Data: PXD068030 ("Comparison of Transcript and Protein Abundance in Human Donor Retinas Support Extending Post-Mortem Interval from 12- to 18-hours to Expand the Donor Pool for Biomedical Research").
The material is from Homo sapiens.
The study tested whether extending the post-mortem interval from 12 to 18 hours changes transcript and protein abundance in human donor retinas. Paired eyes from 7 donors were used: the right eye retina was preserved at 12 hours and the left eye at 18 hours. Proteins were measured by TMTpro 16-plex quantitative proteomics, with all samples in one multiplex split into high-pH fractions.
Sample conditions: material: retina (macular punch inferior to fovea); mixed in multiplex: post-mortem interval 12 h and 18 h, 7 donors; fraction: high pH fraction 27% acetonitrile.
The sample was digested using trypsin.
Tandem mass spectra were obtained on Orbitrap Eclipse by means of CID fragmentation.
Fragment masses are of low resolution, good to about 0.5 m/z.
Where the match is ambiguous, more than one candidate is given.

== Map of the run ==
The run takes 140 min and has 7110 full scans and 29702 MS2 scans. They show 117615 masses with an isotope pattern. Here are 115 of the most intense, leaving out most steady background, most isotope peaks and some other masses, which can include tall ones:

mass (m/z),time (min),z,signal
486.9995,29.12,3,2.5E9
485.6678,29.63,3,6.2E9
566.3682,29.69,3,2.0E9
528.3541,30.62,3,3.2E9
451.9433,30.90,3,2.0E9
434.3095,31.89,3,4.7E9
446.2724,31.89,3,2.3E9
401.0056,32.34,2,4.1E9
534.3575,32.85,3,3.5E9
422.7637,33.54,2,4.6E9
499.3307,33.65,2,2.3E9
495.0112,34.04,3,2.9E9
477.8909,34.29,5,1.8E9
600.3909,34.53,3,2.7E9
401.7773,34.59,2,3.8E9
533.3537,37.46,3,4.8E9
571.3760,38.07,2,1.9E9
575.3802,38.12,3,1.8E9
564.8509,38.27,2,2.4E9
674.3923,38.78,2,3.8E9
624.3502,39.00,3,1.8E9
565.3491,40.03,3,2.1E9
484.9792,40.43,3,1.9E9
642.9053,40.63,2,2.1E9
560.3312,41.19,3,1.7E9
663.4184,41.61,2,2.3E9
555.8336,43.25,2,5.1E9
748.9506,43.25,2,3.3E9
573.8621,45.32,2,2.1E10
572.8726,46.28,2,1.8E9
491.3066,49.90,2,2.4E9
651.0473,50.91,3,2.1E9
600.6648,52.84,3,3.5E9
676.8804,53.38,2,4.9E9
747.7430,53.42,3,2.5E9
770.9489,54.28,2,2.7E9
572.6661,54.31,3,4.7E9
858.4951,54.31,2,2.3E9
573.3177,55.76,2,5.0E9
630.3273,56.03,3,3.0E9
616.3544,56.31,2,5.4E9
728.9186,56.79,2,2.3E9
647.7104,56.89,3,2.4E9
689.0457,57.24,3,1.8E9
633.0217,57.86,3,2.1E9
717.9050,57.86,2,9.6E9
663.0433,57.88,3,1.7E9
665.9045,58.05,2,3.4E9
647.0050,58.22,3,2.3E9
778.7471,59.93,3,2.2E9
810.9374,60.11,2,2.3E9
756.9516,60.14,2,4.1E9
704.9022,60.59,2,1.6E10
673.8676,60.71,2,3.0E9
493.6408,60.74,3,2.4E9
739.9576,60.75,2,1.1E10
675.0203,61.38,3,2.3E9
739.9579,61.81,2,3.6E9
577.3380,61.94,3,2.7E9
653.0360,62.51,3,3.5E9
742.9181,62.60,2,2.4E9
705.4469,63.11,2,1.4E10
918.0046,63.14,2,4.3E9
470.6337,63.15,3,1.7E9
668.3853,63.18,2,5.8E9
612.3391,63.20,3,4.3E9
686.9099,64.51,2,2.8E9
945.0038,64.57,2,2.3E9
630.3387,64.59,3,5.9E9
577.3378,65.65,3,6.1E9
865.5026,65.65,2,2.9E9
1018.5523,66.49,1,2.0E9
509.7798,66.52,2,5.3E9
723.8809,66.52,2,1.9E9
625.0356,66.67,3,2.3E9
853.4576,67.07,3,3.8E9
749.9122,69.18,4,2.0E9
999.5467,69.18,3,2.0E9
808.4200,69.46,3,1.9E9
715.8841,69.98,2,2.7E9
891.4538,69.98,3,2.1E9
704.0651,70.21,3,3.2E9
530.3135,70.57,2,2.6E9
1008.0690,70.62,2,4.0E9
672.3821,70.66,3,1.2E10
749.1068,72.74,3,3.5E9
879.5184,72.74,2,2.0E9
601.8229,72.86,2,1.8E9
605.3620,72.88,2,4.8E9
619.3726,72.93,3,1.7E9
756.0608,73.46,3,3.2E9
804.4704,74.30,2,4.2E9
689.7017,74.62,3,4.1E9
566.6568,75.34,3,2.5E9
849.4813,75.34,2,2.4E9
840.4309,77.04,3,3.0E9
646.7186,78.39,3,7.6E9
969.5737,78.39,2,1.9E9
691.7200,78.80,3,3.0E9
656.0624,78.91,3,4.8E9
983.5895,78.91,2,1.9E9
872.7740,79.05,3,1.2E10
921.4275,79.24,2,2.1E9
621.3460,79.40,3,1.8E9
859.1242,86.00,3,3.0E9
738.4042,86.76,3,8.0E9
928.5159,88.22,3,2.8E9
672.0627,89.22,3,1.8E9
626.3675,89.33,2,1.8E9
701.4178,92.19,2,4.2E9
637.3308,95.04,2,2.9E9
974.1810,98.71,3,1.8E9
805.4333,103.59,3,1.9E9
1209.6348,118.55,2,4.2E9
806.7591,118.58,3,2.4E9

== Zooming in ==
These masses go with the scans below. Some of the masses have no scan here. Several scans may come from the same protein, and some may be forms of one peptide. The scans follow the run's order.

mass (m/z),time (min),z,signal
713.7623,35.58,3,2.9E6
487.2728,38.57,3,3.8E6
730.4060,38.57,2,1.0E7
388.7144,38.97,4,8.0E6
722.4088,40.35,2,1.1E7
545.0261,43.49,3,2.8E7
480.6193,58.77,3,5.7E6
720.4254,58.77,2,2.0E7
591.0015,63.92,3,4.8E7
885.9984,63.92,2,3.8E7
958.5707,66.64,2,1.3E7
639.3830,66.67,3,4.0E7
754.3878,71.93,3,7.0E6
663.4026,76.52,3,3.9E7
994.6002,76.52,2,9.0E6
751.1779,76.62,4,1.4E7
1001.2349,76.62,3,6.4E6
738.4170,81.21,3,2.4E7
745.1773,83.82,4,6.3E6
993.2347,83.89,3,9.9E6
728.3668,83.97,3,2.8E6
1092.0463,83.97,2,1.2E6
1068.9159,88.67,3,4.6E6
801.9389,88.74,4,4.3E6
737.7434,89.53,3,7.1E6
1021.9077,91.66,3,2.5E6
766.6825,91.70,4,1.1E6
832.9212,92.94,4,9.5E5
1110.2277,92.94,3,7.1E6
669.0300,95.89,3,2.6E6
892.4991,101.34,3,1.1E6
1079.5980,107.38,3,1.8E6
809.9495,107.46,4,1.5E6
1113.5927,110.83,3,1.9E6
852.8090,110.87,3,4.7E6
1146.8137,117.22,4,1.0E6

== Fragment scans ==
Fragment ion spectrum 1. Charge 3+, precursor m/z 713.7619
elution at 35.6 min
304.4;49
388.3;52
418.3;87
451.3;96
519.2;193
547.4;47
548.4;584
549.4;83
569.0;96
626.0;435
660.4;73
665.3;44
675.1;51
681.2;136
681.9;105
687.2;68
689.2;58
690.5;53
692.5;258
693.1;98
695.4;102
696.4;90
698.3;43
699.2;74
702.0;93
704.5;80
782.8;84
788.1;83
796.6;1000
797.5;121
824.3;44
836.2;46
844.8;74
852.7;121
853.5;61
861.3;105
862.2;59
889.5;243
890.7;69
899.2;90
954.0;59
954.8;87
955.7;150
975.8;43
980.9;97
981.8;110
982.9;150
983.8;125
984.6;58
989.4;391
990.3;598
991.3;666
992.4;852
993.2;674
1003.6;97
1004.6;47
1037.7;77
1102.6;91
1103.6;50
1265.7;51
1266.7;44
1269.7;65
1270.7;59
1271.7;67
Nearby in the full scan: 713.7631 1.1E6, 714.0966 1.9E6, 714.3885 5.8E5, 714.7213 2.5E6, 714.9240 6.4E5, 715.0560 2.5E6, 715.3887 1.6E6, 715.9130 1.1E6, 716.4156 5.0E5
Peptide: [TMTpro]-IQNNDNVGK[TMTpro]PK[TMTpro]
Conf.: 0.99
From: Serine/arginine-rich splicing factor 4 (SRSF4, Q08170)
Matched peaks: 796.6 b9^2; 548.4 y2; 626.0 y6^2; 889.5 b5; 852.7 y10-H2O^2; 861.3 y10^2; 1003.6 b6; 451.3 y1; 569.0 y5^2; 1102.6 b7; 418.3 b1; 549.4 y2 isotope; 1037.7 y4; 660.4 b3; 1103.6 b7 isotope; 1004.6 b6 isotope

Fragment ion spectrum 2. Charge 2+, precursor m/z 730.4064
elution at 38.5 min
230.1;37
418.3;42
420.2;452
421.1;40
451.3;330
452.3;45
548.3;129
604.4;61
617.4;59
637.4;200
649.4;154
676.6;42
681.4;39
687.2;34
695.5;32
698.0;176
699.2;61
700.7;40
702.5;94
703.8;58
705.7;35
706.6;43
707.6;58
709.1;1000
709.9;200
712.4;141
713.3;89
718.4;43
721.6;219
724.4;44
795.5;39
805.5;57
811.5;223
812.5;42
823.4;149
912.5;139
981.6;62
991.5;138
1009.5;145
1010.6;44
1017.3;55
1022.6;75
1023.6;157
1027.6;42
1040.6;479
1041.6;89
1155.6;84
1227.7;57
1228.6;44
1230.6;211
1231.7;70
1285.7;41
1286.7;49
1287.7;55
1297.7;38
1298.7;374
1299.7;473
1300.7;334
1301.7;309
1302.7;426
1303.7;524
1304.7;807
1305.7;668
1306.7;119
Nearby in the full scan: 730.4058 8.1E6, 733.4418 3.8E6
Peptide: [TMTpro]-DQTSSWK[TMTpro]
Conf.: 0.99
From: Homeobox protein OTX2 (OTX2, P32243)
Matched peaks: 1040.6 y6; 420.2 b1; 451.3 y1; 811.5 y4; 721.6 p-H2O^2; 637.4 y2; 1023.6 y6-NH3; 649.4 b3; 823.4 b5; 1009.5 b6; 912.5 y5; 991.5 b6-H2O; 548.3 b2; 1041.6 y6 isotope; 1022.6 y6-H2O; 981.6 a6; 805.5 b5-H2O; 452.3 y1 isotope; 724.4 y3; 1010.6 b6 isotope; 718.4 b4-H2O; 812.5 y4 isotope; 421.1 b1 isotope; 795.5 a5

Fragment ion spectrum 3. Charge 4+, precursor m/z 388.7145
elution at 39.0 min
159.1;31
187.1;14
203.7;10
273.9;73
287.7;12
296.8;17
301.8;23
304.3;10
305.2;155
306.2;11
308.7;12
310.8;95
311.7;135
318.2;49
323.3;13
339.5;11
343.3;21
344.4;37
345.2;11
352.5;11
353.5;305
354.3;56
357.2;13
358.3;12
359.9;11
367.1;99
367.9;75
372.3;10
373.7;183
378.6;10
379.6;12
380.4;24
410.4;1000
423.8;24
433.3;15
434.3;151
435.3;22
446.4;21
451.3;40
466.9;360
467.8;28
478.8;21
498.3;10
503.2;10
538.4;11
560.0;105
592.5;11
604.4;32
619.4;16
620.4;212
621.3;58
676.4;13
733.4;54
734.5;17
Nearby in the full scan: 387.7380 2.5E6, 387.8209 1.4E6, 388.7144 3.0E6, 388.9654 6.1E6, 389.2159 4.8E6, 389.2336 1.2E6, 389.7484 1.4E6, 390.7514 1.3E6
Peptide: [TMTpro]-EWLLAHEGHR
Conf.: 0.99
From: Methylated-DNA--protein-cysteine methyltransferase (MGMT, P16455)
Matched peaks: 410.4 y7^2; 466.9 y8^2; 353.5 y6^2; 620.4 b2; 373.7 y9^3; 434.3 b1; 311.7 y8^3; 560.0 y9^2; 367.1 b3^2; 310.8 b2^2; 621.3 b2 isotope; 733.4 b3; 318.2 y5^2; 159.1 imm(W); 435.3 b1 isotope; 734.5 b3 isotope

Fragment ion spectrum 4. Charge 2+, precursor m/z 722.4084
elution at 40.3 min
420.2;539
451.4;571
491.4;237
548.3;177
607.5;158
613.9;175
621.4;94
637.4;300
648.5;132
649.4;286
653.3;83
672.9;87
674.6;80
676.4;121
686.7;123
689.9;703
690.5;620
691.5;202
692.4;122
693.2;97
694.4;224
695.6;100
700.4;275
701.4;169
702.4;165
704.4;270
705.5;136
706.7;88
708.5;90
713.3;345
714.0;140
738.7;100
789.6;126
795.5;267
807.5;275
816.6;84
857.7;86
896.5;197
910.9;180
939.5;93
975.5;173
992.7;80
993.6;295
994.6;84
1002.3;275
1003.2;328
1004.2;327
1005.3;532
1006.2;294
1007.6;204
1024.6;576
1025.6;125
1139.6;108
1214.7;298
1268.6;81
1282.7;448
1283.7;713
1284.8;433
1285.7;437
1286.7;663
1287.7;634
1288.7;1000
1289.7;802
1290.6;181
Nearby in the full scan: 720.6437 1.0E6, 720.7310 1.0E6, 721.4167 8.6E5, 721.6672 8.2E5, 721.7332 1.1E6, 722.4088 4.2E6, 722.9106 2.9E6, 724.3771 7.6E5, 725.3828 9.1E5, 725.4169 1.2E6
Peptide: [TMTpro]-DQTASWK[TMTpro]
Conf.: 0.60
From: Homeobox protein OTX2 (OTX2, P32243), if the peptide is right
Matched peaks: 1024.6 y6; 451.4 y1; 420.2 b1; 713.3 p-H2O^2; 637.4 y2; 993.6 b6; 649.4 b3; 807.5 b5; 795.5 y4; 1007.6 y6-NH3; 896.5 y5; 548.3 b2; 975.5 b6-H2O; 1025.6 y6 isotope; 621.4 a3; 994.6 b6 isotope

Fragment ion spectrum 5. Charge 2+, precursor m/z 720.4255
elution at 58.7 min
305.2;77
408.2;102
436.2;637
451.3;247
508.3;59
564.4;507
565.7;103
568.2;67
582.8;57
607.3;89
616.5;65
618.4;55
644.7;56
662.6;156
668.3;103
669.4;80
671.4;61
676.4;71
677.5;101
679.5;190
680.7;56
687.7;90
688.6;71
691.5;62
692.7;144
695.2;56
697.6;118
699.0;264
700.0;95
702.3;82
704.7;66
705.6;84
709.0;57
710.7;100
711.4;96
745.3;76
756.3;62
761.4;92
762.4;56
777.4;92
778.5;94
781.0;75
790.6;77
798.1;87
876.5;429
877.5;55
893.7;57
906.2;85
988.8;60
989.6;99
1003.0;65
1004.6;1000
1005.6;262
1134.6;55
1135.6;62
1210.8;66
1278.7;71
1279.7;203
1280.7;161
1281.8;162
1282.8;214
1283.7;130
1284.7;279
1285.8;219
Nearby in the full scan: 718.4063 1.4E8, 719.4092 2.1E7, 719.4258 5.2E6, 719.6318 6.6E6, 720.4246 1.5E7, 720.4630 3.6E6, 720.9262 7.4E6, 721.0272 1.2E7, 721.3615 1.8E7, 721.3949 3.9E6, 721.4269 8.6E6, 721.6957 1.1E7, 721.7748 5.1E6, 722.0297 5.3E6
Peptide: [TMTpro]-MPEVDLK[TMTpro]
Conf.: 0.95
From: Protein AHNAK2 (AHNAK2, Q8IVF2)
Matched peaks: 1004.6 y6; 436.2 b1; 564.4 y2; 876.5 b5; 1005.6 y6 isotope; 451.3 y1; 679.5 y3; 408.2 a1; 989.6 b6; 711.4 p-H2O^2; 778.5 y4; 761.4 b4; 680.7 y3 isotope; 762.4 b4 isotope; 877.5 b5 isotope

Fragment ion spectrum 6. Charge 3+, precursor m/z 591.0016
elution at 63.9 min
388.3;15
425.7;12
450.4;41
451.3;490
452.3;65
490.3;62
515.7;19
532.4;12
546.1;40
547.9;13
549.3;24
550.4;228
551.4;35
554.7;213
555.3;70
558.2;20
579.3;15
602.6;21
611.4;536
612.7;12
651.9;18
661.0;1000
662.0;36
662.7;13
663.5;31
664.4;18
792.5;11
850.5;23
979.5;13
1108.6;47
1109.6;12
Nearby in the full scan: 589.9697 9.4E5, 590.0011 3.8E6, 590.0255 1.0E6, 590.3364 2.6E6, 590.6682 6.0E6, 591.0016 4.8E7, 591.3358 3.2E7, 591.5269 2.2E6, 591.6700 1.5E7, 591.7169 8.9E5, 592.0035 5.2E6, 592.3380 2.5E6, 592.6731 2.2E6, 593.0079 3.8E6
Peptide: [TMTpro]-TSGNWEELVK[TMTpro]
Conf.: 0.99
From: Clathrin heavy chain 1 (CLTC, Q00610)
Matched peaks: 661.0 b9^2; 611.4 b8^2 or y7^2; 451.3 y1; 550.4 y2; 554.7 b7^2 or y6^2; 490.3 b6^2; 1108.6 b7; 551.4 y2 isotope; 663.5 y3; 850.5 b5; 979.5 b6; 1109.6 b7 isotope

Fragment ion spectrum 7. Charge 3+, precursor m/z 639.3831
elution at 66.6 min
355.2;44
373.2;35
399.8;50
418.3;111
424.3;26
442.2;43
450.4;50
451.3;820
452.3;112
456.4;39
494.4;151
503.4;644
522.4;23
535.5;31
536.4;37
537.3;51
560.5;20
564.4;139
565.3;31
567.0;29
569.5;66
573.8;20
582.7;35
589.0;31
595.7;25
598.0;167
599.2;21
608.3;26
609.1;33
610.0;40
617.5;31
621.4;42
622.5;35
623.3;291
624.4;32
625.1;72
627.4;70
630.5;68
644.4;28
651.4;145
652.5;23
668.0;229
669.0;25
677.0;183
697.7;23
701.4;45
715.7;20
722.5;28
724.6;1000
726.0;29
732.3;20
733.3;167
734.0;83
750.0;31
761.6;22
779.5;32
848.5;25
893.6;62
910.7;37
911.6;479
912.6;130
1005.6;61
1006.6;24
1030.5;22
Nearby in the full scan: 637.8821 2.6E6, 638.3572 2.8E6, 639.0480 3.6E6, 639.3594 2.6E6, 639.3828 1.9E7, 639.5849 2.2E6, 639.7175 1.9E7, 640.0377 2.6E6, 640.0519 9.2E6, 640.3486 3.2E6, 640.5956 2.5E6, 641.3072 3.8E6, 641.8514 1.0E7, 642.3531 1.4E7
Peptide: [TMTpro]-LPEGPLPEGASLK[TMTpro]
Conf.: 0.99
From: Protein AHNAK2 (AHNAK2, Q8IVF2)
Matched peaks: 724.6 b12-H2O^2; 451.3 y1; 503.4 y7^2; 911.6 b6; 668.0 b11-H2O^2; 677.0 b11^2; 733.3 b12^2; 598.0 b9^2; 494.4 y7-H2O^2; 651.4 y3; 564.4 y2; 912.6 b6 isotope; 452.3 y1 isotope; 418.3 b1; 893.6 b6-H2O; 1005.6 y7; 779.5 y5; 565.3 y2 isotope; 750.0 y12^2; 644.4 b3; 722.5 y4; 1006.6 y7 isotope; 652.5 y3 isotope

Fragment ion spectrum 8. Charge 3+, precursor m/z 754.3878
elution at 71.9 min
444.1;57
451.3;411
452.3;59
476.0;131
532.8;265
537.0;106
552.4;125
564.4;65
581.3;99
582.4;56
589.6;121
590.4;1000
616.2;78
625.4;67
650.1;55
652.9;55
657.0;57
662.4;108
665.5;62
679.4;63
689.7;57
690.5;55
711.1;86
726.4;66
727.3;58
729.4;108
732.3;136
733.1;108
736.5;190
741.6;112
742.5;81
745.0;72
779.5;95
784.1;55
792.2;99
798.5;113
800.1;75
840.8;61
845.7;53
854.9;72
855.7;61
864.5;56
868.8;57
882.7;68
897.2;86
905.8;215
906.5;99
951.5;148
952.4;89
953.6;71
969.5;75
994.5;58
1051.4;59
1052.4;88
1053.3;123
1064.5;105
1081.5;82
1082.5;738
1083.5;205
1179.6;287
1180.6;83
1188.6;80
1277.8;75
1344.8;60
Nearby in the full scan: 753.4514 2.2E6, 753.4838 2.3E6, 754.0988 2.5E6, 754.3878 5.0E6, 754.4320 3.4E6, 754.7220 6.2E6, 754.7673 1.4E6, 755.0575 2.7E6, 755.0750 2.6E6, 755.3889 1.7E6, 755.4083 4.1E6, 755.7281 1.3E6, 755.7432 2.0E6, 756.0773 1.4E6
Peptide: [TMTpro]-MEADMSIPSMQGDLK[TMTpro]
Conf.: 0.99
From: Protein AHNAK2 (AHNAK2, Q8IVF2)
Matched peaks: 590.4 y8^2 or b8^2; 1082.5 b7 or y7; 451.3 y1; 1179.6 y8 or b8; 532.8 b7-H2O^2 or y7-H2O^2; 905.8 b14^2; 736.5 y4; 951.5 b6-H2O; 662.4 y3-NH3; 581.3 b8-H2O^2 or y8-H2O^2; 792.2 b12^2; 952.4 b6-H2O isotope; 897.2 b14-H2O^2; 969.5 b6; 564.4 y2; 679.4 y3; 452.3 y1 isotope; 864.5 y5

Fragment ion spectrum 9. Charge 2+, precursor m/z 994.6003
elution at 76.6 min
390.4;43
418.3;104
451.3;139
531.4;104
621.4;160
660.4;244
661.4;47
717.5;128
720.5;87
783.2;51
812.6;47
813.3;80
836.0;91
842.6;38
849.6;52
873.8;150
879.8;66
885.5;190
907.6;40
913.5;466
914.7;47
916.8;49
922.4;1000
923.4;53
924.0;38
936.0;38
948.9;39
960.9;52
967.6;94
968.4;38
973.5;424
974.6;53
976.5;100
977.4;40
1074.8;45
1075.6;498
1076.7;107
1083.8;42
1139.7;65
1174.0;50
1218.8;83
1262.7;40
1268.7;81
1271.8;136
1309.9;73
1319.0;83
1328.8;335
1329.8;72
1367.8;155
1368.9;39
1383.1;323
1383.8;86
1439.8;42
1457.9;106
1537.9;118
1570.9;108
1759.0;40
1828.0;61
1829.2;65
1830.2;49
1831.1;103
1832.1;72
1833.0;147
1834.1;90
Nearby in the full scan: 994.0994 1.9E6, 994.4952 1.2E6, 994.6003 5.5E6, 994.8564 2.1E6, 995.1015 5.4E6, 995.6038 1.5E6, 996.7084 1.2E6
Peptide: [TMTpro]-LLEGPVPEEVGLK[TMTpro]
Conf.: 0.99
From: Protein AHNAK2 (AHNAK2, Q8IVF2)
Matched peaks: 1075.6 y7; 913.5 b6; 1328.8 y10; 660.4 b3; 621.4 y3; 1367.8 b10; 451.3 y1; 1271.8 y9; 717.5 b4; 1537.9 b12; 1570.9 y12; 1076.7 y7 isotope; 1457.9 y11; 531.4 b2; 418.3 b1; 720.5 y4; 1268.7 b9; 1329.8 y10 isotope; 1139.7 b8; 849.6 y5; 661.4 b3 isotope; 914.7 b6 isotope; 390.4 a1; 1439.8 y11-H2O; 1368.9 b10 isotope

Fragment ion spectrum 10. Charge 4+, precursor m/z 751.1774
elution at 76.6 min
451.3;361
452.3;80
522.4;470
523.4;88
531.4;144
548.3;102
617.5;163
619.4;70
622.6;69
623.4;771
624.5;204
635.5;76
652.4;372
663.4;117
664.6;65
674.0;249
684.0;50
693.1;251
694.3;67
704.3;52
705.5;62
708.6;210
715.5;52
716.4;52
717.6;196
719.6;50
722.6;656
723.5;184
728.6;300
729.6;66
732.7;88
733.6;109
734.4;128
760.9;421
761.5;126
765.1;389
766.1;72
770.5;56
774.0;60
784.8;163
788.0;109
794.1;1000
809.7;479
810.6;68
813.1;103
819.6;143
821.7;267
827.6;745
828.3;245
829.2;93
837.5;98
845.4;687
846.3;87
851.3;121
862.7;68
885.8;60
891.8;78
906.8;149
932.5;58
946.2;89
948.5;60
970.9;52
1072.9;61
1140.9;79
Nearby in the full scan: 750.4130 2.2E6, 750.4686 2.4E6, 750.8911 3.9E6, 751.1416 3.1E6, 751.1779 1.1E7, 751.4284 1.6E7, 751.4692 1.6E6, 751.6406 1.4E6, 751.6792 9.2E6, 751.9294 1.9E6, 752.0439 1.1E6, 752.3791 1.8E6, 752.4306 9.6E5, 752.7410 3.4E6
Peptide: [TMTpro]-LDSAQLEGDLSLADK[TMTpro]DVTAK[TMTpro]
Conf.: 0.99
From: Protein AHNAK2 (AHNAK2, Q8IVF2)
Matched peaks: 623.4 y3; 722.6 y4; 809.7 b13^2; 522.4 y2; 765.1 b12-H2O^2; 451.3 y1; 728.6 y8^2 or y15^3; 693.1 y7^2; 674.0 b10^2; 708.6 b11-H2O^2; 624.5 y3 isotope; 717.6 b11^2; 723.5 y4 isotope; 617.5 b9^2; 663.4 a4; 837.5 y5; 523.4 y2 isotope; 452.3 y1 isotope; 1140.9 b16^2; 635.5 y6^2; 705.5 y4-NH3; 774.0 b12^2; 932.5 b6

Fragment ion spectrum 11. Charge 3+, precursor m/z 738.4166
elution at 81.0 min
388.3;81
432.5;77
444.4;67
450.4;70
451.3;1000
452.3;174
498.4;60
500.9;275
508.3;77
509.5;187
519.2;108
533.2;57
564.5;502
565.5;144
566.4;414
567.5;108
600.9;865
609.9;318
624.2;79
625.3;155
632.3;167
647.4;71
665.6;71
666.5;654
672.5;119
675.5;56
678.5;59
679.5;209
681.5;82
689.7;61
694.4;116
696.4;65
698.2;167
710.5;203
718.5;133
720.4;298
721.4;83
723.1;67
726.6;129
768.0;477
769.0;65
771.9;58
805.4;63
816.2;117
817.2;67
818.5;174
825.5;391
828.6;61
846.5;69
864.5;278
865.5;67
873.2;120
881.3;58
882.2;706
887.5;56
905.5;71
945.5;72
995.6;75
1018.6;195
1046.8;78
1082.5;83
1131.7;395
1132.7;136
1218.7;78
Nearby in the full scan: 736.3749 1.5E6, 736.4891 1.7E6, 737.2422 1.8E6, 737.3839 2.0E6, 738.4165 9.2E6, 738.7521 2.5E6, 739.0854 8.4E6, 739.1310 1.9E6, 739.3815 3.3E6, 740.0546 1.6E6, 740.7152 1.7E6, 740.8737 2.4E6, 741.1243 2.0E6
Peptide: [TMTpro]-VEADVSLLSMQGDLK[TMTpro]
Conf.: 0.99
From: Protein AHNAK2 (AHNAK2, Q8IVF2)
Matched peaks: 451.3 y1; 600.9 b9-H2O^2; 882.2 b14^2; 666.5 b10-H2O^2; 564.5 y2; 768.0 b12^2; 566.4 b8^2; 1131.7 b8; 825.5 b13^2; 609.9 b9^2; 864.5 y5; 500.9 b7-H2O^2; 679.5 y3; 1018.6 b7; 452.3 y1 isotope; 818.5 b5; 698.2 y10^2; 565.5 y2 isotope; 1132.7 b8 isotope; 718.5 y4-H2O; 873.2 b14-H2O^2; 1082.5 y7; 1218.7 b9; 995.6 y6; 846.5 y5-H2O; 865.5 y5 isotope; 805.4 y12^2; 498.4 y6^2; 675.5 b10^2; 887.5 b6-H2O

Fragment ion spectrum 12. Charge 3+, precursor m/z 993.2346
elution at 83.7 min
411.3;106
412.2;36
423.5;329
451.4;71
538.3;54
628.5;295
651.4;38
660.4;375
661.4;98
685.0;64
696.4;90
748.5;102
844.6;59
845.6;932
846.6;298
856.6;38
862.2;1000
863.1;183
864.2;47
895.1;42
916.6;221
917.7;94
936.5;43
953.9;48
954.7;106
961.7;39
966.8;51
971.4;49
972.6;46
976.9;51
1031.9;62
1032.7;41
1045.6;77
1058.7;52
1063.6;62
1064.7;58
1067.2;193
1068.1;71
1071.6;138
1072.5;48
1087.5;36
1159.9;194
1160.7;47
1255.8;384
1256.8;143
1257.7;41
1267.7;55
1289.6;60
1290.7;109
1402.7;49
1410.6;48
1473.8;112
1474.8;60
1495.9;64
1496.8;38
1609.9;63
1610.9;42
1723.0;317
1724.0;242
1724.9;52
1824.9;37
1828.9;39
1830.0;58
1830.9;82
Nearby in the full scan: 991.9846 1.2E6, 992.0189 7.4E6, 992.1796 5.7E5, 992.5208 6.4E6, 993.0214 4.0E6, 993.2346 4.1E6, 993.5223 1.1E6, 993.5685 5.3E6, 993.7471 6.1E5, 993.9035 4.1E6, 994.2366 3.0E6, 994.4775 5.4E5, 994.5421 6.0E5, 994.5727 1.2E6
Peptide: [TMTpro]-AGAGVPGEQPVDLNLPLEAPPISK[TMTpro]
Conf.: 0.99
From: Protein AHNAK2 (AHNAK2, Q8IVF2)
Matched peaks: 862.2 b15^2; 845.6 y5; 1255.8 y9; 660.4 b5; 423.5 y5^2; 1723.0 b15; 846.6 y5 isotope; 628.5 y9^2; 1724.0 b15 isotope; 916.6 y6; 1159.9 y19^2; 1067.2 b19^2; 1256.8 y9 isotope; 1071.6 b9; 748.5 y4; 661.4 b5 isotope; 917.7 y6 isotope; 1045.6 y7; 451.4 y1; 685.0 y10^2; 1495.9 b13; 1609.9 b14; 1267.7 b11; 538.3 y2; 1072.5 b9 isotope; 1610.9 b14 isotope; 1496.8 b13 isotope; 651.4 y3

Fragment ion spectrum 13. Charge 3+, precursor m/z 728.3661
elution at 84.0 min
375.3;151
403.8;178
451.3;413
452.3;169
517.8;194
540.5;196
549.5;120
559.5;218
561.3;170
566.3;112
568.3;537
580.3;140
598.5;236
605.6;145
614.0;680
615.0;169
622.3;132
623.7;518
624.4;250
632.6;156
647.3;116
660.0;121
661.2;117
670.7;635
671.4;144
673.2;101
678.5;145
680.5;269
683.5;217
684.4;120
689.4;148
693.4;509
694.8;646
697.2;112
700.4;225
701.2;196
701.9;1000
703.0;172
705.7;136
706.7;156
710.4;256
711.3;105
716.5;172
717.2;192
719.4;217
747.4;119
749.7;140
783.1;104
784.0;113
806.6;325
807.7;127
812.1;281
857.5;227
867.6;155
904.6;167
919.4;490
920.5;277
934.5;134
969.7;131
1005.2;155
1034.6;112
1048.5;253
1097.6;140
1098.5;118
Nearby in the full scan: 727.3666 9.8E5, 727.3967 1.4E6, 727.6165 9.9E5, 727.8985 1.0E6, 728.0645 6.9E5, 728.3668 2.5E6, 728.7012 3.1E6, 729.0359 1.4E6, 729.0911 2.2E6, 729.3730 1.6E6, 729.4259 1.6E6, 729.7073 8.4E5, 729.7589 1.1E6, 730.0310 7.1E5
Peptide: [TMTpro]-FQIINNTEGDWWEAR
Conf.: 0.99
From: Tyrosine-protein kinase Yes (YES1, P07947)
Matched peaks: 568.3 b7^2; 693.4 b3; 919.4 y7; 451.3 y7-H2O^2; 806.6 b4; 812.1 b11^2; 1048.5 y8; 561.3 y4; 1005.2 b14^2; 375.3 y3; 689.4 y11^2; 580.3 b2; 969.7 b13^2; 807.7 b4 isotope; 747.4 y5; 1034.6 b6

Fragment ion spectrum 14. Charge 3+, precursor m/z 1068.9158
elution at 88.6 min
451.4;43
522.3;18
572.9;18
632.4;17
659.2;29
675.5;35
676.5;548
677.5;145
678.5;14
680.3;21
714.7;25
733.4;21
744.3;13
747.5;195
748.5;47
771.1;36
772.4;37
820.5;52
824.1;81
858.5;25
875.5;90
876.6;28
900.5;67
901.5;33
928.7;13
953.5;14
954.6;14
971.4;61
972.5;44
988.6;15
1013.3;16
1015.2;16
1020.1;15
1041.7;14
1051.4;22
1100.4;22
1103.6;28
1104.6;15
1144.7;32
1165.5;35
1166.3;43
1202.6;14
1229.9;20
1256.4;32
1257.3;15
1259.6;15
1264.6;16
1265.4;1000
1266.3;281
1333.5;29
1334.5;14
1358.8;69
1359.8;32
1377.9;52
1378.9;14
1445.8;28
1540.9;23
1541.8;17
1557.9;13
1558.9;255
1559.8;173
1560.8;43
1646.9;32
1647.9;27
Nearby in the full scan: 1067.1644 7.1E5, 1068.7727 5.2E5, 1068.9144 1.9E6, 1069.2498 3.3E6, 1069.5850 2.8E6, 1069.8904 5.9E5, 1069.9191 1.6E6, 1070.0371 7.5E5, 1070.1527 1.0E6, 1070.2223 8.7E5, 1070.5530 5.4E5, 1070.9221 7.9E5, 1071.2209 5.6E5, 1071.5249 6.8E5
Peptide: [TMTpro]-VEVTSPNLDVSLPSMEVDIQAPGAK[TMTpro]
Conf.: 0.99
From: Protein AHNAK2 (AHNAK2, Q8IVF2)
Matched peaks: 1265.4 b21^2; 676.5 y4; 1558.9 b12; 747.5 y5; 1559.8 b12 isotope; 677.5 y4 isotope; 875.5 y6; 824.1 y13^2; 1358.8 b10; 820.5 b5; 1377.9 b24^2; 748.5 y5 isotope; 451.4 y1; 771.1 b12-H2O^2; 1165.5 b19^2; 1646.9 y13; 1359.8 b10 isotope; 1103.6 y8; 876.6 y6 isotope; 1647.9 y13 isotope; 858.5 y6-NH3; 1540.9 b12-H2O; 733.4 b4; 1229.9 b20^2; 522.3 y2; 632.4 b3; 988.6 y7; 1104.6 y8 isotope

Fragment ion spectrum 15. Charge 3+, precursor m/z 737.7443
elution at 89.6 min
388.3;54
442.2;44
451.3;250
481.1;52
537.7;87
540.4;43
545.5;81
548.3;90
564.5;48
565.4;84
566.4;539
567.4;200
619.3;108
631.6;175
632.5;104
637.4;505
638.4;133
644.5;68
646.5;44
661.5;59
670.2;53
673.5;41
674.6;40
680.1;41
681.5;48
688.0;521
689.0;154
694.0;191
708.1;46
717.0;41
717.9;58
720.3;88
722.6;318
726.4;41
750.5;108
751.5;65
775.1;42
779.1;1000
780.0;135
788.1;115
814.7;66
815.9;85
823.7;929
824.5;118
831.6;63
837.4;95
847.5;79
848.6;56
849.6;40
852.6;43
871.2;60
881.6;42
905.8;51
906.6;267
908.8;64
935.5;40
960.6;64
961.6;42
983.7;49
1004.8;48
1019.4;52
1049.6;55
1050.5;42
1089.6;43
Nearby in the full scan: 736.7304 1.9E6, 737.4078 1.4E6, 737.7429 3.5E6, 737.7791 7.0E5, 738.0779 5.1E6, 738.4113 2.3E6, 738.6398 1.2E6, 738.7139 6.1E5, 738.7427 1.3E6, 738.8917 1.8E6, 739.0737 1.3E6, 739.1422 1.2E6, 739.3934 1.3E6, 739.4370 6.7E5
Peptide: [TMTpro]-LDGAWLEGDLSLADK[TMTpro]
Conf.: 0.99
From: Protein AHNAK2 (AHNAK2, Q8IVF2)
Matched peaks: 779.1 b12-H2O^2; 823.7 b13^2; 566.4 y2; 688.0 b10^2; 637.4 y3; 722.6 b11-H2O^2; 451.3 y1; 567.4 y2 isotope; 631.6 b9^2; 638.4 y3 isotope; 788.1 b12^2; 619.3 y3-H2O; 750.5 y4; 837.4 y5; 548.3 y2-H2O; 545.5 b7^2; 847.5 b5; 751.5 y4 isotope; 960.6 b6; 661.5 b4; 1089.6 b7; 961.6 b6 isotope

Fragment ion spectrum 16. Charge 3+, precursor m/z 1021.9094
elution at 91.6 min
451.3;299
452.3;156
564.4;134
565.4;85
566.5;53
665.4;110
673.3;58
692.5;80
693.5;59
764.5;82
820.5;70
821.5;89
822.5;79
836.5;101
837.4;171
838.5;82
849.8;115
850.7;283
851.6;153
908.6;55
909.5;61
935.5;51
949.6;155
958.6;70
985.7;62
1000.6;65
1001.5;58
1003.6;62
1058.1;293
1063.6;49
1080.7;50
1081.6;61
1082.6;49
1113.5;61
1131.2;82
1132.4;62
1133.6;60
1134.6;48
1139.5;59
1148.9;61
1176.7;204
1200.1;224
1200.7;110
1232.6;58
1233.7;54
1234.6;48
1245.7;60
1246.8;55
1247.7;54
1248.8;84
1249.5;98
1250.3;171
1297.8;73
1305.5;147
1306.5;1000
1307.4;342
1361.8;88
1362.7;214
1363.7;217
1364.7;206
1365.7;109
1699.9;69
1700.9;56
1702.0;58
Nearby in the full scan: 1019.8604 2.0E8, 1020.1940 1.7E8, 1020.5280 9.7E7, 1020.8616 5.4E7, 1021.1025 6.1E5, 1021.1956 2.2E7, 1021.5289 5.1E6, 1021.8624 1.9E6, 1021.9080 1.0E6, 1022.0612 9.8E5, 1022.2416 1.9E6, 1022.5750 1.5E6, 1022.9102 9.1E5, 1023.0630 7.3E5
Peptide: [TMTpro]-TTDLSIQLPSVDLEVQAGQVDVK[TMTpro]
Conf.: 0.90
From: Protein AHNAK2 (AHNAK2, Q8IVF2)
Matched peaks: 451.3 y1; 1058.1 b17^2; 1200.1 b20^2; 1176.7 b8; 949.6 y6; 665.4 y3; 1248.8 b21-H2O^2; 764.5 y4; 958.6 b15^2; 1003.6 y7-NH3; 1245.7 a9; 935.5 b6; 1063.6 b7

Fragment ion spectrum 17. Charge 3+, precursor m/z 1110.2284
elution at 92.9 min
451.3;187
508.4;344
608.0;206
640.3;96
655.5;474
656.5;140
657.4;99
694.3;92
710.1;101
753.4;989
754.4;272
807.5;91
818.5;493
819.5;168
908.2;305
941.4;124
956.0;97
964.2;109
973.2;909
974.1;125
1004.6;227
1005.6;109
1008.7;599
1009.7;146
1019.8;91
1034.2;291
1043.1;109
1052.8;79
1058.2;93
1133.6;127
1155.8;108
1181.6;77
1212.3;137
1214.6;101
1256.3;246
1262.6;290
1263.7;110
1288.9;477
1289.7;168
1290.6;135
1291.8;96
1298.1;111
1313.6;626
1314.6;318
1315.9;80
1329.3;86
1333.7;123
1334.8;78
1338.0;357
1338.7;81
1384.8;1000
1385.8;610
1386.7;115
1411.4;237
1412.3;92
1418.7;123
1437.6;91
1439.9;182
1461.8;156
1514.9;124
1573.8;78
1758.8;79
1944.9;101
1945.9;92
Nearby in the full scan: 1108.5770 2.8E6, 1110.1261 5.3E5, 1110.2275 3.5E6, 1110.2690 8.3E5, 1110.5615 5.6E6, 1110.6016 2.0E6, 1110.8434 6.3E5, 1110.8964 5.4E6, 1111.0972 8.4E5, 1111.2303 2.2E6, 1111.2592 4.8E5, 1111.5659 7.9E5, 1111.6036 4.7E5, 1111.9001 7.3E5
Peptide: [TMTpro]-N[Deamidated]GYIPSNYVAPADSIQAEEWYFGK[TMTpro]
Conf.: 0.95
From: Tyrosine-protein kinase Yes (YES1, P07947)
Matched peaks: 1384.8 b10; 753.4 b4; 973.2 y14^2; 1313.6 b9; 1385.8 b10 isotope; 1008.7 y15^2; 818.5 y4; 1288.9 y20^2; 655.5 y3; 1338.0 b21^2; 508.4 y2; 1314.6 b9 isotope; 1034.2 b17^2; 1262.6 y7; 754.4 b4 isotope; 1256.3 b20^2; 1411.4 b22^2; 1004.6 y5; 608.0 b8^2; 451.3 y1; 1439.9 b23^2; 819.5 y4 isotope; 1461.8 y9; 656.5 y3 isotope; 1133.6 y6; 1333.7 y8; 1263.7 y7 isotope; 1005.6 y5 isotope; 1944.9 y14; 1214.6 b8; 640.3 b3; 1058.2 y16^2; 1945.9 y14 isotope; 1758.8 y12-H2O; 1334.8 y8 isotope

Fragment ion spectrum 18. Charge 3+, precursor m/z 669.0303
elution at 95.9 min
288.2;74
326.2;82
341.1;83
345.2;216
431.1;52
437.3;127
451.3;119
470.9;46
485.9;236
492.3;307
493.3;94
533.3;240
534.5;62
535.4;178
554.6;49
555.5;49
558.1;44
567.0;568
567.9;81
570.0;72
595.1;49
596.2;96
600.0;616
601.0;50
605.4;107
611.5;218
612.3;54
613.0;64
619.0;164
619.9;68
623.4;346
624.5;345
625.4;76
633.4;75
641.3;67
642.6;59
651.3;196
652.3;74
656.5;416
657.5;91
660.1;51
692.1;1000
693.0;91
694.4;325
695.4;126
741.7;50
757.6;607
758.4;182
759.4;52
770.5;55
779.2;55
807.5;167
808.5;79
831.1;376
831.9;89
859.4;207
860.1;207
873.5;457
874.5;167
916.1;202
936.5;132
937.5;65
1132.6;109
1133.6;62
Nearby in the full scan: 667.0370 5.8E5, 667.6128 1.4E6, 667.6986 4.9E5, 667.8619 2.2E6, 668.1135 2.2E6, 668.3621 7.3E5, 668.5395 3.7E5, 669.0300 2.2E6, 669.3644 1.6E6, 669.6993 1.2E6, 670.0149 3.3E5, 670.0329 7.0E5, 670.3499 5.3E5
Peptide: [TMTpro]-DLPQDPVELAMFGLR
Conf.: 0.99
From: Evolutionarily conserved signaling intermediate in Toll pathway, mitochondrial (ECSIT, Q9BQ95)
Matched peaks: 692.1 b10^2; 600.0 b8^2; 757.6 b11^2; 567.0 y10^2; 873.5 b5; 656.5 b9^2; 831.1 b12^2; 623.4 y5; 694.4 y6; 492.3 y4; 533.3 b2; 485.9 b6^2; 345.2 y3; 859.4 b13^2; 916.1 b14^2; 535.4 b7^2; 807.5 y7; 874.5 b5 isotope; 936.5 y8; 437.3 b5^2; 695.4 y6 isotope; 1132.6 y10; 605.4 y5-H2O; 493.3 y4 isotope; 808.5 y7 isotope; 288.2 y2; 937.5 y8 isotope; 1133.6 y10 isotope; 534.5 b2 isotope

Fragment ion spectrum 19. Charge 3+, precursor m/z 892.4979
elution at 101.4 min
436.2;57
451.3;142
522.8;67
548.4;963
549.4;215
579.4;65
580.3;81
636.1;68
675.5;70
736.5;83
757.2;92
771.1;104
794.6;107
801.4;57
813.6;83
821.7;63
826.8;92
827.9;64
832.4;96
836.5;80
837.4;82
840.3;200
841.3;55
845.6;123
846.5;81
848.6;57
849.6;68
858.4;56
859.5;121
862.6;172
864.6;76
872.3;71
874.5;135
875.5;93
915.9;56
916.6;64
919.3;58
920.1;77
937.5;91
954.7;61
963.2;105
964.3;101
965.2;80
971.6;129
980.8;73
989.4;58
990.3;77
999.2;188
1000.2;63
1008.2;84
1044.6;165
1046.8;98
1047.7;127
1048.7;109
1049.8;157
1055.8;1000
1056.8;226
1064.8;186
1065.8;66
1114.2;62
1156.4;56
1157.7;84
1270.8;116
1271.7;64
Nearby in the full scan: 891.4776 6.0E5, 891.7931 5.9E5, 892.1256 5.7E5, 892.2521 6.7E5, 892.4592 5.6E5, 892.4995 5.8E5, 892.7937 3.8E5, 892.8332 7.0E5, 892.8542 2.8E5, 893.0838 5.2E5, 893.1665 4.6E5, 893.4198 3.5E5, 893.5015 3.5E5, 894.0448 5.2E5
Peptide: [TMTpro]-MPAEIVVLLDSEDNPSLPK[TMTpro]
Conf.: 0.99
From: Spindlin interactor and repressor of chromatin-binding protein (SPINDOC, Q9BUA3)
Matched peaks: 1055.8 b17-H2O^2; 548.4 y2; 549.4 y2 isotope; 999.2 b16-H2O^2; 1064.8 b17^2; 1044.6 b7; 451.3 y1; 845.6 y5; 1270.8 b9; 963.2 y15-H2O^2; 1008.2 b16^2; 1157.7 b8; 636.1 b9^2; 1271.7 b9 isotope; 801.4 b12^2; 436.2 b1

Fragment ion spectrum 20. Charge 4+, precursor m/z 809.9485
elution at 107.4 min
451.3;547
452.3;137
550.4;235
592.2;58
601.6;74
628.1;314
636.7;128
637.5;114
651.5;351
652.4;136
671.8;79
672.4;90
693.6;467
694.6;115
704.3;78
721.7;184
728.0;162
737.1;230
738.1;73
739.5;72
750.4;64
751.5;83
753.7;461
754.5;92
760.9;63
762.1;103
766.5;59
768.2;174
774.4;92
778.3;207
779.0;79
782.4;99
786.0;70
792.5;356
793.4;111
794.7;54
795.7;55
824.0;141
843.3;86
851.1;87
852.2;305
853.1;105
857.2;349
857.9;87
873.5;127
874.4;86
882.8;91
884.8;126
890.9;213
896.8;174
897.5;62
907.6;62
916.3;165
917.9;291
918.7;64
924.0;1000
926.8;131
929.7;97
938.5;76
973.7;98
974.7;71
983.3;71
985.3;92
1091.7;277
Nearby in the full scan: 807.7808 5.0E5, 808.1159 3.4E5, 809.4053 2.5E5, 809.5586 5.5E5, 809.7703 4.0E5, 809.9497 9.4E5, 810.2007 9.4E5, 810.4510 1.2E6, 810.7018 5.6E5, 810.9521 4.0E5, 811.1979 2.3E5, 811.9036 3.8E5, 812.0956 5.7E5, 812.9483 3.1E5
Peptide: [TMTpro]-LIDQVVQTALSETQDPEEVSVTVK[TMTpro]
Conf.: 0.90
From: Clathrin heavy chain 1 (CLTC, Q00610)
Matched peaks: 451.3 y1; 693.6 b10^2; 792.5 b12-H2O^2; 651.5 y3; 852.2 b13^2; 550.4 y2; 768.2 y11^2; 916.3 b14^2; 452.3 y1 isotope; 652.4 y3 isotope; 926.8 y14^2; 873.5 b5; 973.7 b15^2; 774.4 b4; 882.8 y13^2; 874.4 b5 isotope; 983.3 y15^2; 750.4 y4

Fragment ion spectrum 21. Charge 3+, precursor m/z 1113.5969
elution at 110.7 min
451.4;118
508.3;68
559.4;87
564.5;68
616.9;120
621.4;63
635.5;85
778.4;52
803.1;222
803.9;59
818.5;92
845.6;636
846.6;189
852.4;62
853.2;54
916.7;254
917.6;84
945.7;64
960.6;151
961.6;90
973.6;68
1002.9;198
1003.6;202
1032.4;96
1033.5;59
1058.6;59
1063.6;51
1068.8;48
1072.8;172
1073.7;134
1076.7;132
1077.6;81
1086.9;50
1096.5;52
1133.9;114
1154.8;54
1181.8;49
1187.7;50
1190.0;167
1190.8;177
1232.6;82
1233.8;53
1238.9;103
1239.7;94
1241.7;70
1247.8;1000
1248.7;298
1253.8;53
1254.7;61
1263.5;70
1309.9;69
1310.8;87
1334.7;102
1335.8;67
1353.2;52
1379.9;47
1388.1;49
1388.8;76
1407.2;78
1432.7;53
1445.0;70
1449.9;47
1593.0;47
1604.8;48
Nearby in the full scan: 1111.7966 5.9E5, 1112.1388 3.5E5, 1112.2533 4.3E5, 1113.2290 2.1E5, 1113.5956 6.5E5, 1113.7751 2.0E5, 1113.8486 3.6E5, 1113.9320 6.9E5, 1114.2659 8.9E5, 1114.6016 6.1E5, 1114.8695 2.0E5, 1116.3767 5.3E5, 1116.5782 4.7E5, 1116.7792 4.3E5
Peptide: [TMTpro]-RIEDALDDSIGDVWDFNLDPIALK[TMTpro]
Conf.: 0.99
From: WASH complex subunit 4 (WASHC4, Q2M389)
Matched peaks: 1247.8 b19^2; 845.6 y5; 916.7 y13-H2O^2; 803.1 b12^2; 1002.9 b15^2; 846.6 y5 isotope; 1190.0 b18^2; 960.6 y6; 1073.7 y7; 1076.7 b16^2; 616.9 b8^2; 451.4 y1; 1133.9 b17^2; 1238.9 b19-H2O^2; 1334.7 y9; 818.5 b4; 961.6 y6 isotope; 559.4 b7^2; 635.5 y3; 1232.6 b8; 1445.0 b23^2; 564.5 y2; 1335.8 y9 isotope; 1432.7 b10; 1233.8 b8 isotope; 1187.7 y8; 1604.8 b12; 1449.9 y10

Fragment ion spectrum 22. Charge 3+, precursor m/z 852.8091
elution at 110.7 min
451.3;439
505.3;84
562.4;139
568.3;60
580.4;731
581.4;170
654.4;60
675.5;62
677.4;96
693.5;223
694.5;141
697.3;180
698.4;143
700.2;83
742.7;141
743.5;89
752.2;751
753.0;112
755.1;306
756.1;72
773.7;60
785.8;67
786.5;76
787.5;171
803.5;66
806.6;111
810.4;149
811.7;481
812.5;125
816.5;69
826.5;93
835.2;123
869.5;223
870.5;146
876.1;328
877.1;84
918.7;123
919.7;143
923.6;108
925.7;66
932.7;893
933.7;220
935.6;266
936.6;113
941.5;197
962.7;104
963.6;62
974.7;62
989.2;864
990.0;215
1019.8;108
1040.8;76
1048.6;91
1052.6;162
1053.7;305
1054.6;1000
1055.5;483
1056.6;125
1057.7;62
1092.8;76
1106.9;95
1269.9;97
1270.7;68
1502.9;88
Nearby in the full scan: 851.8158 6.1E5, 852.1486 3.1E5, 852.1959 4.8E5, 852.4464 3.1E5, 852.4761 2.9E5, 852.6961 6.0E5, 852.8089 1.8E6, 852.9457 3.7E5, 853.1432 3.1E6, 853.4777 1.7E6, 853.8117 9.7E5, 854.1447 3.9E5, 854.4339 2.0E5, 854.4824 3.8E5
Peptide: [TMTpro]-AFMTADLPN[Deamidated]ELIELLEK[TMTpro]
Conf.: 0.95
From: Clathrin heavy chain 1 (CLTC, Q00610) (or a close relative)
Matched peaks: 1054.6 b7; 932.7 b14^2; 989.2 b15^2; 752.2 y10^2; 580.4 y2; 1055.5 b7 isotope; 811.7 b12^2; 451.3 y1; 876.1 b13^2; 755.1 b11^2; 1053.7 b16^2; 935.6 y5; 693.5 y3; 941.5 b6; 581.4 y2 isotope; 562.4 y2-H2O; 936.6 y5 isotope; 806.6 y4; 923.6 b14-H2O^2; 826.5 b5; 1048.6 y6; 1502.9 y10; 505.3 b2-H2O; 675.5 y3-H2O; 654.4 b3

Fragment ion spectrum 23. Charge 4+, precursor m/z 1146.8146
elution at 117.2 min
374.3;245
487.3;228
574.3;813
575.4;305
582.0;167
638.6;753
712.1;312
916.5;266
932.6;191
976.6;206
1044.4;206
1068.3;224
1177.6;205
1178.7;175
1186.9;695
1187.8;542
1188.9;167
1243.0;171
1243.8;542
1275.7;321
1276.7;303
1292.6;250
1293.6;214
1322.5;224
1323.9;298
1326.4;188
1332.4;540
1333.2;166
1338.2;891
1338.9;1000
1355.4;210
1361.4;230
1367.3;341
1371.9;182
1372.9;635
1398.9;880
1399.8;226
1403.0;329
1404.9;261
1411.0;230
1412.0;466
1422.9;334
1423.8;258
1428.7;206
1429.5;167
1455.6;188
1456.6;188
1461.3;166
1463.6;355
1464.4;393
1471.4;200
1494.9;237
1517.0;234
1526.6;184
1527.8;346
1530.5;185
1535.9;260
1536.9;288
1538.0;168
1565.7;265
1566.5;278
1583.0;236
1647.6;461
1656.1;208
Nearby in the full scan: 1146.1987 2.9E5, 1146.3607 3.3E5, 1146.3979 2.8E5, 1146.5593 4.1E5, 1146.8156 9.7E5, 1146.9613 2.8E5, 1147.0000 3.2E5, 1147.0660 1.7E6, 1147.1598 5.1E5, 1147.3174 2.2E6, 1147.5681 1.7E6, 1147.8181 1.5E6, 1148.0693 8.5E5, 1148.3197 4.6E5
Peptide: [TMTpro]-SVN[Deamidated]ESLNNLFITEEDYQALRTSIDAYDNFDNISLAQR
Conf.: 0.25
Other possibilities: [TMTpro]-SVNESLNN[Deamidated]LFITEEDYQALRTSIDAYDNFDNISLAQR, 0.20; [TMTpro]-SVNESLN[Deamidated]NLFITEEDYQALRTSIDAYDNFDNISLAQR, 0.20; [TMTpro]-SVNESLNNLFITEEDYQALRTSIDAYDN[Deamidated]FDNISLAQR, 0.10
From: Clathrin heavy chain 1 (CLTC, Q00610), if the peptide is right
Matched peaks (top candidate): 574.3 y5; 1186.9 b18^2; 1243.8 b19^2; 575.4 y5 isotope; 1536.9 b11; 916.5 y8; 1565.7 b25^2; 1292.6 y11; 374.3 y3; 487.3 y4; 1293.6 y11 isotope; 1177.6 y10; 1455.6 y12; 1456.6 y12 isotope; 1526.6 y13; 1178.7 y10 isotope; 1538.0 b11 isotope

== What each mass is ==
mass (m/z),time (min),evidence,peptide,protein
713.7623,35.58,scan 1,[TMTpro]-IQNNDNVGK[TMTpro]PK[TMTpro],SRSF4
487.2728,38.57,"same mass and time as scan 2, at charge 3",[TMTpro]-DQTSSWK[TMTpro],OTX2
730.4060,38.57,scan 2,[TMTpro]-DQTSSWK[TMTpro],OTX2
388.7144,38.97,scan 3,[TMTpro]-EWLLAHEGHR,MGMT
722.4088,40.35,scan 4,[TMTpro]-DQTASWK[TMTpro] (uncertain),"OTX2, if the peptide is right"
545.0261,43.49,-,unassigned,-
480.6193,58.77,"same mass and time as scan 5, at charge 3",[TMTpro]-MPEVDLK[TMTpro],AHNAK2
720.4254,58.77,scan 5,[TMTpro]-MPEVDLK[TMTpro],AHNAK2
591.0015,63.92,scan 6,[TMTpro]-TSGNWEELVK[TMTpro],CLTC
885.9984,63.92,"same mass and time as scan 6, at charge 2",[TMTpro]-TSGNWEELVK[TMTpro],CLTC
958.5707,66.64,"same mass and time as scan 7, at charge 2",[TMTpro]-LPEGPLPEGASLK[TMTpro],AHNAK2
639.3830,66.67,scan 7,[TMTpro]-LPEGPLPEGASLK[TMTpro],AHNAK2
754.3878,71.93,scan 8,[TMTpro]-MEADMSIPSMQGDLK[TMTpro],AHNAK2
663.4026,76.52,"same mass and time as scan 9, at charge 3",[TMTpro]-LLEGPVPEEVGLK[TMTpro],AHNAK2
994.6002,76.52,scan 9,[TMTpro]-LLEGPVPEEVGLK[TMTpro],AHNAK2
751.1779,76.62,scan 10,[TMTpro]-LDSAQLEGDLSLADK[TMTpro]DVTAK[TMTpro],AHNAK2
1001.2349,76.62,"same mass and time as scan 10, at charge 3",[TMTpro]-LDSAQLEGDLSLADK[TMTpro]DVTAK[TMTpro],AHNAK2
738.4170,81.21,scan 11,[TMTpro]-VEADVSLLSMQGDLK[TMTpro],AHNAK2
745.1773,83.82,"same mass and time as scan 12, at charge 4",[TMTpro]-AGAGVPGEQPVDLNLPLEAPPISK[TMTpro],AHNAK2
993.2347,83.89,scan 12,[TMTpro]-AGAGVPGEQPVDLNLPLEAPPISK[TMTpro],AHNAK2
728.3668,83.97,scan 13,[TMTpro]-FQIINNTEGDWWEAR,YES1
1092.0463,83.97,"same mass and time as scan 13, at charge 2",[TMTpro]-FQIINNTEGDWWEAR,YES1
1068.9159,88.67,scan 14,[TMTpro]-VEVTSPNLDVSLPSMEVDIQAPGAK[TMTpro],AHNAK2
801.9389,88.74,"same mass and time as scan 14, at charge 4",[TMTpro]-VEVTSPNLDVSLPSMEVDIQAPGAK[TMTpro],AHNAK2
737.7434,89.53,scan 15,[TMTpro]-LDGAWLEGDLSLADK[TMTpro],AHNAK2
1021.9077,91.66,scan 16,[TMTpro]-TTDLSIQLPSVDLEVQAGQVDVK[TMTpro],AHNAK2
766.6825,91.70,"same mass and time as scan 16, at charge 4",[TMTpro]-TTDLSIQLPSVDLEVQAGQVDVK[TMTpro],AHNAK2
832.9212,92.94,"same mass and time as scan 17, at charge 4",[TMTpro]-N[Deamidated]GYIPSNYVAPADSIQAEEWYFGK[TMTpro],YES1
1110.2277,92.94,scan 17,[TMTpro]-N[Deamidated]GYIPSNYVAPADSIQAEEWYFGK[TMTpro],YES1
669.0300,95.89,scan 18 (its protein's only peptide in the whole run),[TMTpro]-DLPQDPVELAMFGLR,ECSIT (rests on one peptide)
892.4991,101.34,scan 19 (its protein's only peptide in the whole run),[TMTpro]-MPAEIVVLLDSEDNPSLPK[TMTpro],SPINDOC (rests on one peptide)
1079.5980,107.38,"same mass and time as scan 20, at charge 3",[TMTpro]-LIDQVVQTALSETQDPEEVSVTVK[TMTpro],CLTC
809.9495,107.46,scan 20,[TMTpro]-LIDQVVQTALSETQDPEEVSVTVK[TMTpro],CLTC
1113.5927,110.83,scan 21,[TMTpro]-RIEDALDDSIGDVWDFNLDPIALK[TMTpro],WASHC4
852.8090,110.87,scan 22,[TMTpro]-AFMTADLPN[Deamidated]ELIELLEK[TMTpro],CLTC (or a close relative)
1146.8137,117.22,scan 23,[TMTpro]-SVN[Deamidated]ESLNNLFITEEDYQALRTSIDAYDNFDNISLAQR (only a guess),"CLTC, if the peptide is right"

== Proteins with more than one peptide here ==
- Scans 5, 7, 8, 9, 10, 11, 12, 14, 15 and 16: 10 peptides of Protein AHNAK2 (AHNAK2, Q8IVF2). These scans cover residues 705-719, 743-755, 975-989, 2221-2233, 2741-2747, 3353-3375, 3780-3799, 4415-4439, 4493-4507 and 5439-5462 of its 5795 residues.
- Scans 6, 20 and 22: 3 peptides of Clathrin heavy chain 1 (CLTC, Q00610). These scans cover residues 970-1010 and 1146-1155 of its 1675 residues. 1 of the peptides could also come from a close relative. Scan 23 may belong here too.
- Scans 13 and 17: 2 peptides of Tyrosine-protein kinase Yes (YES1, P07947). These scans cover residues 118-132 and 139-162 of its 543 residues.